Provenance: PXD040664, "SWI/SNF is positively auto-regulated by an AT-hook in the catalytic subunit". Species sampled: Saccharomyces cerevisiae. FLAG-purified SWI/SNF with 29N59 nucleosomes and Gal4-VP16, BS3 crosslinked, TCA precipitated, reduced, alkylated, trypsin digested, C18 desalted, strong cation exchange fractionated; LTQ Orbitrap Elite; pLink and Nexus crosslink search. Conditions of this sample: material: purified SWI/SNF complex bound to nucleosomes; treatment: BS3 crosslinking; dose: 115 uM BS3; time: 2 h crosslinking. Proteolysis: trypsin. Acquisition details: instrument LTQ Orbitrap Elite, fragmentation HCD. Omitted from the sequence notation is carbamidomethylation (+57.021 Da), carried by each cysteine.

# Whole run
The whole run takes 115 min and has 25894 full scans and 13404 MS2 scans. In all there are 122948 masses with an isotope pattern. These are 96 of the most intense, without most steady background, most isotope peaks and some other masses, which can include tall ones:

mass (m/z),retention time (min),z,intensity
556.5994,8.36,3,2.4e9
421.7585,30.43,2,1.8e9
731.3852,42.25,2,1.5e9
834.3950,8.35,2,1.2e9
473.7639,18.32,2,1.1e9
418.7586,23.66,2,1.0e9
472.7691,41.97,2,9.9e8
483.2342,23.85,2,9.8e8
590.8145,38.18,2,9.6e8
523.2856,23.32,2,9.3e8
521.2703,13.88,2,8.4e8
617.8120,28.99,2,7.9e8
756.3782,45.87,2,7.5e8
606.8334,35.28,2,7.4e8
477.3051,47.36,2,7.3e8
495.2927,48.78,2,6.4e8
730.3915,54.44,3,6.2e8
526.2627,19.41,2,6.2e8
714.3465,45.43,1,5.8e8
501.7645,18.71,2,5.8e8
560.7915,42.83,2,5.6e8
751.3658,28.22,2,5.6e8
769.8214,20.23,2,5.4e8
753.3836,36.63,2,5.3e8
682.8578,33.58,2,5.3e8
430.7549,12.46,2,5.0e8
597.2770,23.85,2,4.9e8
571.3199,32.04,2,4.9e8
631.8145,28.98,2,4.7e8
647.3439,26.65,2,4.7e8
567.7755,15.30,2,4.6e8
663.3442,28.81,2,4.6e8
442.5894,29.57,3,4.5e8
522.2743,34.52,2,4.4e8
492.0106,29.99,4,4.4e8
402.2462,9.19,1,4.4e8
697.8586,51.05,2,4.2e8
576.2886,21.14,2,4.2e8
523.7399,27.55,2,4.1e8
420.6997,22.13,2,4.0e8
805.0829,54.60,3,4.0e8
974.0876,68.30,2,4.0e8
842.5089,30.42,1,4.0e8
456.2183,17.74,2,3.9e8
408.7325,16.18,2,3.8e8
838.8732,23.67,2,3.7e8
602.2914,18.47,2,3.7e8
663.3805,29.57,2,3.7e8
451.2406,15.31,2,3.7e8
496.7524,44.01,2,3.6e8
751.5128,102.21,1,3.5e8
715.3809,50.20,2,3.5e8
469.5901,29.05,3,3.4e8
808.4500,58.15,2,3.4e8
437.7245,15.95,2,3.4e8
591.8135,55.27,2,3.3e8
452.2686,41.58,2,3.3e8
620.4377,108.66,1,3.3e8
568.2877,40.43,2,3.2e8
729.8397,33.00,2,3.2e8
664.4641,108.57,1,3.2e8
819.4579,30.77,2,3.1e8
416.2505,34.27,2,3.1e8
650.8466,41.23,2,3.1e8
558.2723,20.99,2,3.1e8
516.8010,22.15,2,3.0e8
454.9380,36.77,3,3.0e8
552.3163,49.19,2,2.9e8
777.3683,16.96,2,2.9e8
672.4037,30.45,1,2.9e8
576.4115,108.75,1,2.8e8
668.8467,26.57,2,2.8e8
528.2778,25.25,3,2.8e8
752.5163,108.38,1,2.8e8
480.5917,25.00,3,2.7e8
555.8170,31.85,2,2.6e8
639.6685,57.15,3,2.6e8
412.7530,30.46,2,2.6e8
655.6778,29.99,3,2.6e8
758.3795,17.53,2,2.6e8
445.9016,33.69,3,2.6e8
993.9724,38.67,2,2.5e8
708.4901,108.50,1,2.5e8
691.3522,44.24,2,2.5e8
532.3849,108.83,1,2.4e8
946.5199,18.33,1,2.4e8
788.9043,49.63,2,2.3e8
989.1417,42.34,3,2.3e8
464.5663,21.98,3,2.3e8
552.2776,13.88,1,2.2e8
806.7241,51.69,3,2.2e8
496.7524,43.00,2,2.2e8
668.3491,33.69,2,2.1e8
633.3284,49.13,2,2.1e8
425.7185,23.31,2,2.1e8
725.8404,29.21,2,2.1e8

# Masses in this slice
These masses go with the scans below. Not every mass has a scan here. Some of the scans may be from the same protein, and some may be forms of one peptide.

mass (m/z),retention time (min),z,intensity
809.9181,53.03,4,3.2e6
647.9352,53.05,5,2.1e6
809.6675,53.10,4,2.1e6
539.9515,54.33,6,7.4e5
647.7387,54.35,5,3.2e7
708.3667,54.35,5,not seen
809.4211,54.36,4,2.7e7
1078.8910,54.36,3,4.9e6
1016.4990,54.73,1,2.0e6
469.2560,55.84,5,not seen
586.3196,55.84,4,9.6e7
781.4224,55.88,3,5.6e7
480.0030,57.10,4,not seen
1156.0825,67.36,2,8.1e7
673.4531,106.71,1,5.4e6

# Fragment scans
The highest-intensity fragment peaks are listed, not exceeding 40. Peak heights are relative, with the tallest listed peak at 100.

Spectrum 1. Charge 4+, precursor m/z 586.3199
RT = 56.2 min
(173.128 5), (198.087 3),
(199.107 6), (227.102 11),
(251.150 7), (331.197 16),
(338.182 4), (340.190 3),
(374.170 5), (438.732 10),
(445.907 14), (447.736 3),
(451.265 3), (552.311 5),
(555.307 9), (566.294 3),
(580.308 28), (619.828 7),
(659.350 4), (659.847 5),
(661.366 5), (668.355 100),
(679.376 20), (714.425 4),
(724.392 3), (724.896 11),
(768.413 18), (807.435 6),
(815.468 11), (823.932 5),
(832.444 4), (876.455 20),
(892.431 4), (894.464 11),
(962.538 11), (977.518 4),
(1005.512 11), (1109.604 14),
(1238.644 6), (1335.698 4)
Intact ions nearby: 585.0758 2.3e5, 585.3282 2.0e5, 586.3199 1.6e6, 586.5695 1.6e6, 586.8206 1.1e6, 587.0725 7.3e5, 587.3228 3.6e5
Proposed sequence: IHSIEVQSLPEFFTNRIPSK
P(correct): 0.99
Runners-up: n/a
Protein: SWI/SNF complex subunit SWI3 (SWI3, P32591)
Fragment assignments: int. PE-CO (199.11), int. PE (227.10), b2 (251.15), y3 (331.20), b3 (338.18), b6++ (340.19), int. PEF (374.17), b8-H2O++ (438.73), y11+++ (445.91), b8++ (447.74), b4 (451.27), a5 (552.31), y9++ (555.31), b5 (580.31), y10++ (619.83), y11-H2O++ (659.35), y11-NH3++ (659.85), b6-H2O (661.37), y11++ (668.36), b6 (679.38), y6 (714.43), y12++ (724.90), y13++ (768.41), b7 (807.44), y7 (815.47), y14-NH3++ (823.93), y14++ (832.44), b8-H2O (876.46), b8 (894.46), y8 (962.54), y9 (1109.60), y10 (1238.64), y11 (1335.70)

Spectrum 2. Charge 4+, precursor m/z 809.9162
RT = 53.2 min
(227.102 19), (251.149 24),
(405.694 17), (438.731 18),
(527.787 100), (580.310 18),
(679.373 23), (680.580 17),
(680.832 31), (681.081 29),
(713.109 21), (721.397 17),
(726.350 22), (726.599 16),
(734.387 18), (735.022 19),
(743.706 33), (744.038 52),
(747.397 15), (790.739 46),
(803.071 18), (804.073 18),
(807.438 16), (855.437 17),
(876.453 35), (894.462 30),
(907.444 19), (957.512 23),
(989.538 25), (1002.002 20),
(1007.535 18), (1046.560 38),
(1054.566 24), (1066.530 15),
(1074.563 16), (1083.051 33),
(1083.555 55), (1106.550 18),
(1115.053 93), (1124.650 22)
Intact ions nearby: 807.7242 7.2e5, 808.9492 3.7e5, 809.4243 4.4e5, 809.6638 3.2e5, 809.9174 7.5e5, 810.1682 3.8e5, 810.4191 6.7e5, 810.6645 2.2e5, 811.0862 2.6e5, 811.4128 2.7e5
Proposed sequence: IHSIEVQSLPEFFTN(deam)RIPSKTPEVYM(ox)R selected as M+1
P(correct): 0.90
Runners-up: n/a
Protein: SWI/SNF complex subunit SWI3 (SWI3, P32591)
Fragment assignments: b2 (251.15), y6++ (405.69), b8-H2O++ (438.73), b5 (580.31), b6 (679.37), y18+++ (743.71), y18+++ isotope (744.04), b7 (807.44), b8-H2O (876.45), b8 (894.46), b9-H2O (989.54), y16++ (1002.00), b9 (1007.54), b18-H2O++ (1046.56), y17++ (1066.53), y18-CH4SO++ (1083.05), y18-CH4SO++ isotope (1083.56), y18-NH3++ (1106.55), y18++ (1115.05)

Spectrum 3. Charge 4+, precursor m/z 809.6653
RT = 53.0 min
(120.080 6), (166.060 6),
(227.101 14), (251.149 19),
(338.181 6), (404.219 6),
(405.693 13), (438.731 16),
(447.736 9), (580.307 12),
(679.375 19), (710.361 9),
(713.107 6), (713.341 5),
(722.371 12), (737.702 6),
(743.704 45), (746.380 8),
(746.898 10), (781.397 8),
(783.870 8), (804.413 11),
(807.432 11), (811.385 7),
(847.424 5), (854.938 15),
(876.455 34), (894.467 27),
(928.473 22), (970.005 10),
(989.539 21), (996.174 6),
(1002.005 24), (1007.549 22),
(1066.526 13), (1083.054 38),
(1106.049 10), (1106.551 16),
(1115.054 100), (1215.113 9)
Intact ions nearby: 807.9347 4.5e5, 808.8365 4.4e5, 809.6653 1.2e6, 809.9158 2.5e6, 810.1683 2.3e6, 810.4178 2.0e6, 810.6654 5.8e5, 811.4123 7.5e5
Compared with scan 1, this peptide measures about 893.38 Da heavier. The peaks in common include scan 1's b2, b3, b5, b6, b7, b8 and b8++. Moved by the same mass, divided by the ion's charge: that scan's y9++ to 1002.01 (y16++ here), y10++ to 1066.53 (y17++ here), y11++ to 1115.05 (y18++ here), y11+++ to 743.70 (y18+++ here), y13++ to 1215.11 (y20++ here).
Proposed sequence: IHSIEVQSLPEFFTN(deam)RIPSKTPEVYM(ox)R
P(correct): 0.98
Runners-up: n/a
Protein: SWI/SNF complex subunit SWI3 (SWI3, P32591)
Fragment assignments: imm. F (120.08), int. PE (227.10), b2 (251.15), b3 (338.18), b7++ (404.22), y6++ (405.69), b8-H2O++ (438.73), b8++ (447.74), b5 (580.31), b6 (679.38), y18+++ (743.70), y6-CH4SO (746.38), y12++ (746.90), y19+++ (781.40), y13++ (804.41), b7 (807.43), y7-CH4SO (847.42), y14++ (854.94), b8-H2O (876.46), b8 (894.47), y15++ (928.47), y16-CH4SO++ (970.01), b9-H2O (989.54), y16++ (1002.01), b9 (1007.55), y17++ (1066.53), y18-CH4SO++ (1083.05), y18-H2O++ (1106.05), y18-H2O++ isotope (1106.55), y18++ (1115.05), y20++ (1215.11)

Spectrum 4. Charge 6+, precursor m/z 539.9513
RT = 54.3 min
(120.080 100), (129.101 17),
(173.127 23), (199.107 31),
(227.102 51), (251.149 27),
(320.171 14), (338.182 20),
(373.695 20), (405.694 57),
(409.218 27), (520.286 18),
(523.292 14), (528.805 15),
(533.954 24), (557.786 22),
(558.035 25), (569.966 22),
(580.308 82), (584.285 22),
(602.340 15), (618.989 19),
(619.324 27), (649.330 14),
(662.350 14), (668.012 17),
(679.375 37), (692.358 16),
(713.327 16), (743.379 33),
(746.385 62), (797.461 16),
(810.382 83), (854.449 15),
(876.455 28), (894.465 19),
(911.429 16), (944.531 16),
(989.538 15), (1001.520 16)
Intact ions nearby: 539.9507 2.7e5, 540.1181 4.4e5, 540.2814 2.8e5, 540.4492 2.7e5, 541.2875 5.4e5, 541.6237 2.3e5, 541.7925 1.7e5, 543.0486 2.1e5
Relative to scan 3, the neutral mass is about 0.97 Da lighter. The peaks in common include scan 3's b2, b3, b5, b6, b8 and y6++. Moved by the same mass, divided by the ion's charge: that scan's y14++ to 854.45, y16++ to 1001.52, y18+++ to 743.38.
Proposed sequence: IHSIEVQSLPEFFTNRIPSKTPEVYM(ox)R
P(correct): 0.99
Runners-up: n/a
Protein: SWI/SNF complex subunit SWI3 (SWI3, P32591)
Fragment assignments: imm. F (120.08), int. TP (199.11), int. PE (227.10), b2 (251.15), b3-H2O (320.17), b3 (338.18), y6-CH4SO++ (373.70), y6++ (405.69), y4-CH4SO (520.29), y14+++ (569.97), b5 (580.31), y4 (584.29), y15+++ (618.99), y15+++ isotope (619.32), y5-CH4SO (649.33), y16+++ (668.01), b6 (679.38), y5 (713.33), y18+++ (743.38), y6-CH4SO (746.39), y6 (810.38), y14++ (854.45), b8-H2O (876.46), b8 (894.47), y7 (911.43), b9-H2O (989.54), y16++ (1001.52)

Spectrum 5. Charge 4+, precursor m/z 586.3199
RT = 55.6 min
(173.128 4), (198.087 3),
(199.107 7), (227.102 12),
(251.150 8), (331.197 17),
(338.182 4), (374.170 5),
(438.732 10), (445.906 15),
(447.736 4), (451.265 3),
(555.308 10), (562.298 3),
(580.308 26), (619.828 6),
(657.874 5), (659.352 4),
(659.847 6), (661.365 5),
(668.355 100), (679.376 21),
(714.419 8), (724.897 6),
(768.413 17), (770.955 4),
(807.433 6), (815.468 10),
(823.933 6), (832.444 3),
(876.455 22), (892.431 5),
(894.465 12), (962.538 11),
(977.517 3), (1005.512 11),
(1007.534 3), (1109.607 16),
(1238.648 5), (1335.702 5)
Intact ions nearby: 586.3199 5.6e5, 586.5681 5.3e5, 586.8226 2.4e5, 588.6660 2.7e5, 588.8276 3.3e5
Same precursor as scan 1. Shared peaks include scan 1's y10, y10++, y11, y11++, y11+++, y12++, y13++ and y14++.
Proposed sequence: IHSIEVQSLPEFFTNRIPSK
P(correct): 0.99
Runners-up: n/a
Protein: SWI/SNF complex subunit SWI3 (SWI3, P32591)
Fragment assignments: int. PE-CO (199.11), int. PE (227.10), b2 (251.15), y3 (331.20), b3 (338.18), int. PEF (374.17), b8-H2O++ (438.73), y11+++ (445.91), b8++ (447.74), b4 (451.27), y9++ (555.31), b5-H2O (562.30), b5 (580.31), y10++ (619.83), y11-H2O++ (659.35), y11-NH3++ (659.85), b6-H2O (661.37), y11++ (668.36), b6 (679.38), y6 (714.42), y12++ (724.90), y13++ (768.41), b7 (807.43), y7 (815.47), y14-NH3++ (823.93), y14++ (832.44), b8-H2O (876.46), b8 (894.47), y8 (962.54), y9 (1109.61), y10 (1238.65), y11 (1335.70)

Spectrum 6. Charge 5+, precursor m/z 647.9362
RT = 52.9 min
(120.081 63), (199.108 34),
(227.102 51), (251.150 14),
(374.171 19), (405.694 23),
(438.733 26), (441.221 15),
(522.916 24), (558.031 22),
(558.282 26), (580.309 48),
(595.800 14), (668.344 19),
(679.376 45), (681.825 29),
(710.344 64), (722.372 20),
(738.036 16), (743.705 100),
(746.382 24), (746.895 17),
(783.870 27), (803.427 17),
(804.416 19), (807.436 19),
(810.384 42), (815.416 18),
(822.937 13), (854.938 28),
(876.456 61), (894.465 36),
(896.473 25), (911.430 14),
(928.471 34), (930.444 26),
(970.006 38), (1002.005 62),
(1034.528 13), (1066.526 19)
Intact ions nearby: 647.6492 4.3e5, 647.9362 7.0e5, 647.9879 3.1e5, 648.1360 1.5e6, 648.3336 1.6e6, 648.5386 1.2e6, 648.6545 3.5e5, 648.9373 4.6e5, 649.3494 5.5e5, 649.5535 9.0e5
The same neutral mass as scan 3, in a different charge state and at about the same time. Recurring here: scan 3's y6++, y12++, y13++, y14++, y15++, y16++, y17++ and y18+++.
Proposed sequence: IHSIEVQSLPEFFTN(deam)RIPSKTPEVYM(ox)R
P(correct): 0.95
Runners-up: n/a
Protein: SWI/SNF complex subunit SWI3 (SWI3, P32591)
Fragment assignments: imm. F (120.08), int. TP (199.11), int. PE (227.10), b2 (251.15), int. PEF (374.17), y6++ (405.69), b8-H2O++ (438.73), b5 (580.31), y16+++ (668.34), b6 (679.38), y18+++ (743.71), y6-CH4SO (746.38), y12++ (746.90), y13++ (804.42), b7 (807.44), y6 (810.38), y14-CH4SO++ (822.94), y14++ (854.94), b8-H2O (876.46), b8 (894.47), y15-CH4SO++ (896.47), y7 (911.43), y15++ (928.47), y16-CH4SO++ (970.01), y16++ (1002.01), y17-CH4SO++ (1034.53), y17++ (1066.53)

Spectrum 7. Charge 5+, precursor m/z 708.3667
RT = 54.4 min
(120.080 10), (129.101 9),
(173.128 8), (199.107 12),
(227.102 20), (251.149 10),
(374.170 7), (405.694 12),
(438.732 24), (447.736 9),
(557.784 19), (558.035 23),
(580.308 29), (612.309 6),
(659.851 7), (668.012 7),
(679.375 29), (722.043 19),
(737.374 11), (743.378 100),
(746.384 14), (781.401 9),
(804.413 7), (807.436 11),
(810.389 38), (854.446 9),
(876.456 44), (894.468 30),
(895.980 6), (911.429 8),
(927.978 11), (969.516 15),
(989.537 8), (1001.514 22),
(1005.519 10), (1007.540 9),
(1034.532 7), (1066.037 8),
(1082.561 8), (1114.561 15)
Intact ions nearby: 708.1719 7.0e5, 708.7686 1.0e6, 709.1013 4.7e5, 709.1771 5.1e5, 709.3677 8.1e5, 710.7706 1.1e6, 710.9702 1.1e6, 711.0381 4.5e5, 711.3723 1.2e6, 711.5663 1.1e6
Compared with scan 1, the neutral mass is about 1195.55 Da heavier. Recurring here: scan 1's b2, b5, b6, b7, b8 and b8++.
Proposed sequence: IHSIEVQSLPEFFTNRIPSKTPEVYMRYR
P(correct): 0.60
Runners-up: another sequence or form 0.40
Protein: SWI/SNF complex subunit SWI3 (SWI3, P32591), if the peptide is right
Fragment assignments: imm. F (120.08), b2 (251.15), int. PEF (374.17), b8-H2O++ (438.73), b8++ (447.74), b5 (580.31), b6 (679.38), b7 (807.44), b8-H2O (876.46), b8 (894.47), b9-H2O (989.54), b9 (1007.54)

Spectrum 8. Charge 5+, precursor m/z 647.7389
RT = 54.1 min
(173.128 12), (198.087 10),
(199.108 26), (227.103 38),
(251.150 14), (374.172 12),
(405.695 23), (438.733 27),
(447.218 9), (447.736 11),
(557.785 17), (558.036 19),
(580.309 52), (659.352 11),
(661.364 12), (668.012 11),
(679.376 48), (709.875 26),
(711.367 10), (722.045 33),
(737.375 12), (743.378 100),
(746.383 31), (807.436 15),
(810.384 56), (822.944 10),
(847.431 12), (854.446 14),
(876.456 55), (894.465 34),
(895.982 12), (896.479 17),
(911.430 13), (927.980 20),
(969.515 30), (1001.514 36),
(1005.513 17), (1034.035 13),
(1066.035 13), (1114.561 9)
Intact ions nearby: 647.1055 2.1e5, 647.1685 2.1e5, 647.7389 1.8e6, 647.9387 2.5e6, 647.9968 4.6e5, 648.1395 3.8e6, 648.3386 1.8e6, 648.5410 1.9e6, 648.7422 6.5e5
Same neutral mass as scan 4, at another charge and at about the same time. Shared peaks include scan 4's b8, y6, y6++, y7, y14++, y16++, y16+++ and y18+++.
Proposed sequence: IHSIEVQSLPEFFTNRIPSKTPEVYM(ox)R
P(correct): 0.90
Runners-up: n/a
Protein: SWI/SNF complex subunit SWI3 (SWI3, P32591)
Fragment assignments: int. TP (199.11), int. PE (227.10), b2 (251.15), int. PEF (374.17), y6++ (405.70), b8-H2O++ (438.73), y7-H2O++ (447.22), b8++ (447.74), b5 (580.31), b6-H2O (661.36), y16+++ (668.01), b6 (679.38), y18+++ (743.38), y6-CH4SO (746.38), b7 (807.44), y6 (810.38), y7-CH4SO (847.43), y14++ (854.45), b8-H2O (876.46), b8 (894.47), y15-CH4SO++ (895.98), y15-CH4SO++ isotope (896.48), y7 (911.43), y15++ (927.98), y16-CH4SO++ (969.52), y16++ (1001.51), y17-CH4SO++ (1034.04), y17++ (1066.04), y18++ (1114.56)

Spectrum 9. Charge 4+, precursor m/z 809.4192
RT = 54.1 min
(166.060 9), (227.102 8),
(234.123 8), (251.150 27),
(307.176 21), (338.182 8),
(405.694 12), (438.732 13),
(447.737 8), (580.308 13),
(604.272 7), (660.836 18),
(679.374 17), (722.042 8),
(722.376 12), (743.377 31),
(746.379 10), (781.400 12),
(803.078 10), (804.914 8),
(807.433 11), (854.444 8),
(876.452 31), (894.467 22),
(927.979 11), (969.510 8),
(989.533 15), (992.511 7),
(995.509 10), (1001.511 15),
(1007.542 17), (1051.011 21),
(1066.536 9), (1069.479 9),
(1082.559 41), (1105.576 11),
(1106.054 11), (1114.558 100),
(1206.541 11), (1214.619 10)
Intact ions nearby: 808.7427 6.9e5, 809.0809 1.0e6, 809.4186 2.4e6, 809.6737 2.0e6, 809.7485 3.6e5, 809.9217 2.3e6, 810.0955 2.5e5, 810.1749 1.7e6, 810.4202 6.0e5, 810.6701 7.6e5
The same neutral mass as scan 8, in a different charge state and at about the same time. Shared peaks include scan 8's b8, b8++, y6++, y14++, y15++, y16++, y18++ and y18+++.
Proposed sequence: IHSIEVQSLPEFFTNRIPSKTPEVYM(ox)R
P(correct): 0.90
Runners-up: n/a
Protein: SWI/SNF complex subunit SWI3 (SWI3, P32591)
Fragment assignments: int. PE (227.10), b2 (251.15), b3 (338.18), y6++ (405.69), b8-H2O++ (438.73), b8++ (447.74), b5 (580.31), b6 (679.37), y18+++ (743.38), y6-CH4SO (746.38), parent-H2O++++ (804.91), b7 (807.43), y14++ (854.44), b8-H2O (876.45), b8 (894.47), y15++ (927.98), y16-CH4SO++ (969.51), b9-H2O (989.53), y16-H2O++ (992.51), y25+++ (995.51), y16++ (1001.51), b9 (1007.54), y18-CH4SO++ (1082.56), y18-NH3++ (1106.05), y18++ (1114.56), y20++ (1214.62)

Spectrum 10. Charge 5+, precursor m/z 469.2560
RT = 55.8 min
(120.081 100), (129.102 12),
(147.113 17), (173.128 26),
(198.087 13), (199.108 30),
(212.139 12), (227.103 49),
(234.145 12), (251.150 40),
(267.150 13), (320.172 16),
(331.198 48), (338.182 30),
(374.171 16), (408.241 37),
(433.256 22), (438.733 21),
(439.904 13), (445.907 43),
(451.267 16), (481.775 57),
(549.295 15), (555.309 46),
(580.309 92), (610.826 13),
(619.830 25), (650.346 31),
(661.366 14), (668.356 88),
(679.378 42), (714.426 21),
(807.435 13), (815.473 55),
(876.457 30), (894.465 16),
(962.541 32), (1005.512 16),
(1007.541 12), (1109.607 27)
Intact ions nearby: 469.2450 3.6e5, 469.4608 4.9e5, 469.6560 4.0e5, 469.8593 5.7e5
Same neutral mass as scan 1, at another charge and at about the same time. Recurring here: scan 1's y6, y7, y8, y9, y9++, y10++, y11++ and y11+++.
Proposed sequence: IHSIEVQSLPEFFTNRIPSK
P(correct): 0.99
Runners-up: n/a
Protein: SWI/SNF complex subunit SWI3 (SWI3, P32591)
Fragment assignments: imm. F (120.08), y1-H2O (129.10), y1 (147.11), int. PE-CO (199.11), int. PE (227.10), y2 (234.15), b2 (251.15), b3-H2O (320.17), y3 (331.20), b3 (338.18), int. PEF (374.17), y7++ (408.24), b4-H2O (433.26), b8-H2O++ (438.73), y11+++ (445.91), b4 (451.27), y8++ (481.78), y9++ (555.31), b5 (580.31), y10-H2O++ (610.83), y10++ (619.83), b6-H2O (661.37), y11++ (668.36), b6 (679.38), y6 (714.43), b7 (807.44), y7 (815.47), b8-H2O (876.46), b8 (894.47), y8 (962.54), y9 (1109.61)

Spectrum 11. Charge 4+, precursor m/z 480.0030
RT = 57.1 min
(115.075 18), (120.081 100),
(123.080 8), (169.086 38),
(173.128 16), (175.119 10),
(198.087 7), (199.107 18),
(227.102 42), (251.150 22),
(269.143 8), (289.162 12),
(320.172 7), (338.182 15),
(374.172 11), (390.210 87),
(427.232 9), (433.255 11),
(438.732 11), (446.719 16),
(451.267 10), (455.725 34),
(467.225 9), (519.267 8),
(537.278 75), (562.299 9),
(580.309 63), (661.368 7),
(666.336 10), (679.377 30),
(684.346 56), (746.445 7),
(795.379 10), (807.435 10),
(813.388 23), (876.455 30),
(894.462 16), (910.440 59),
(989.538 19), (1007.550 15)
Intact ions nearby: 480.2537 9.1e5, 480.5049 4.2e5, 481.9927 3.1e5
Against scan 10, the neutral mass is about 425.26 Da lighter. Recurring here: scan 10's b2, b3, b4, b5, b6, b7 and b8. Moved by the same mass, divided by the ion's charge: scan 10's y6 to 289.16 (y2 here), y7 to 390.21 (y3 here), y8 to 537.28 (y4 here), y8++ to 269.14 (y4++ here), y9 to 684.35 (y5 here).
Proposed sequence: IHSIEVQSLPEFFTNR
P(correct): 0.99
Runners-up: n/a
Protein: SWI/SNF complex subunit SWI3 (SWI3, P32591)
Fragment assignments: imm. F (120.08), y1 (175.12), int. PE-CO (199.11), int. PE (227.10), b2 (251.15), y4++ (269.14), y2 (289.16), b3-H2O (320.17), b3 (338.18), int. PEF (374.17), y3 (390.21), b4-H2O (433.26), b8-H2O++ (438.73), y7-H2O++ (446.72), b4 (451.27), y7++ (455.73), int. HSIE (467.23), y4-H2O (519.27), y4 (537.28), b5-H2O (562.30), b5 (580.31), b6-H2O (661.37), y5-H2O (666.34), b6 (679.38), y5 (684.35), y6-H2O (795.38), b7 (807.44), y6 (813.39), b8-H2O (876.46), b8 (894.46), y7 (910.44), b9-H2O (989.54), b9 (1007.55)

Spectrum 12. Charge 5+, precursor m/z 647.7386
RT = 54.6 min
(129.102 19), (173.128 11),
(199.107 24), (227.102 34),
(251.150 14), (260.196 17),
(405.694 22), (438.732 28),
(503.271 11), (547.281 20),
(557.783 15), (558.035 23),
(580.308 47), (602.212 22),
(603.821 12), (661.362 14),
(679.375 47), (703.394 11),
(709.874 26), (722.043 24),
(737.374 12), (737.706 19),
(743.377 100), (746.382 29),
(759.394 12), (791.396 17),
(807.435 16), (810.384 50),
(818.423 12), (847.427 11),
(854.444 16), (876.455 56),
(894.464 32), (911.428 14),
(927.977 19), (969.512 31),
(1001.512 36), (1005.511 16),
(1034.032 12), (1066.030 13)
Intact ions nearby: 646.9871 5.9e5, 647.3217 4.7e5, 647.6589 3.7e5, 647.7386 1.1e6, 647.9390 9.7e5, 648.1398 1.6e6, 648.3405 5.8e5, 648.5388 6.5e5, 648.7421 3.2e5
Same precursor as scan 8 and at about the same time. The peaks in common include scan 8's y6, y6++, y7, y14++, y15++, y16++, y17++ and y18+++.
Proposed sequence: IHSIEVQSLPEFFTNRIPSKTPEVYM(ox)R
P(correct): 0.90
Runners-up: n/a
Protein: SWI/SNF complex subunit SWI3 (SWI3, P32591)
Fragment assignments: int. TP (199.11), int. PE (227.10), b2 (251.15), y6++ (405.69), b8-H2O++ (438.73), b5 (580.31), b6-H2O (661.36), b6 (679.38), y18+++ (743.38), y6-CH4SO (746.38), b7 (807.44), y6 (810.38), y7-CH4SO (847.43), y14++ (854.44), b8-H2O (876.46), b8 (894.46), y7 (911.43), y15++ (927.98), y16-CH4SO++ (969.51), y16++ (1001.51), y17-CH4SO++ (1034.03), y17++ (1066.03)

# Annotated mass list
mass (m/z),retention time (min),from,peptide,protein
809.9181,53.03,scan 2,IHSIEVQSLPEFFTN(deam)RIPSKTPEVYM(ox)R selected as M+1,SWI3
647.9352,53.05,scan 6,IHSIEVQSLPEFFTN(deam)RIPSKTPEVYM(ox)R,SWI3
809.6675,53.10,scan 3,IHSIEVQSLPEFFTN(deam)RIPSKTPEVYM(ox)R,SWI3
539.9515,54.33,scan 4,IHSIEVQSLPEFFTNRIPSKTPEVYM(ox)R,SWI3
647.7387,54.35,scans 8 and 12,IHSIEVQSLPEFFTNRIPSKTPEVYM(ox)R,SWI3
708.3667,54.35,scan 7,IHSIEVQSLPEFFTNRIPSKTPEVYMRYR (uncertain),"SWI3, if the peptide is right"
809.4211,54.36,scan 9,IHSIEVQSLPEFFTNRIPSKTPEVYM(ox)R,SWI3
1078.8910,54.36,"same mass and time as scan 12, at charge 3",IHSIEVQSLPEFFTNRIPSKTPEVYM(ox)R,SWI3
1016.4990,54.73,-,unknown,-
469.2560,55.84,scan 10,IHSIEVQSLPEFFTNRIPSK,SWI3
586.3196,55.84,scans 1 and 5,IHSIEVQSLPEFFTNRIPSK,SWI3
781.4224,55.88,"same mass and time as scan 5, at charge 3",IHSIEVQSLPEFFTNRIPSK,SWI3
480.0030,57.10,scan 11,IHSIEVQSLPEFFTNR,SWI3
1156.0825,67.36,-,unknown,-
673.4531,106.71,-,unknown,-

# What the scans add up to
- Scans 1, 2, 3, 4, 5, 6, 8, 9, 10, 11 and 12: 3 peptides of SWI/SNF complex subunit SWI3 (SWI3, P32591). These scans cover residues 319-345 of its 825 residues. Scan 7 may belong here too.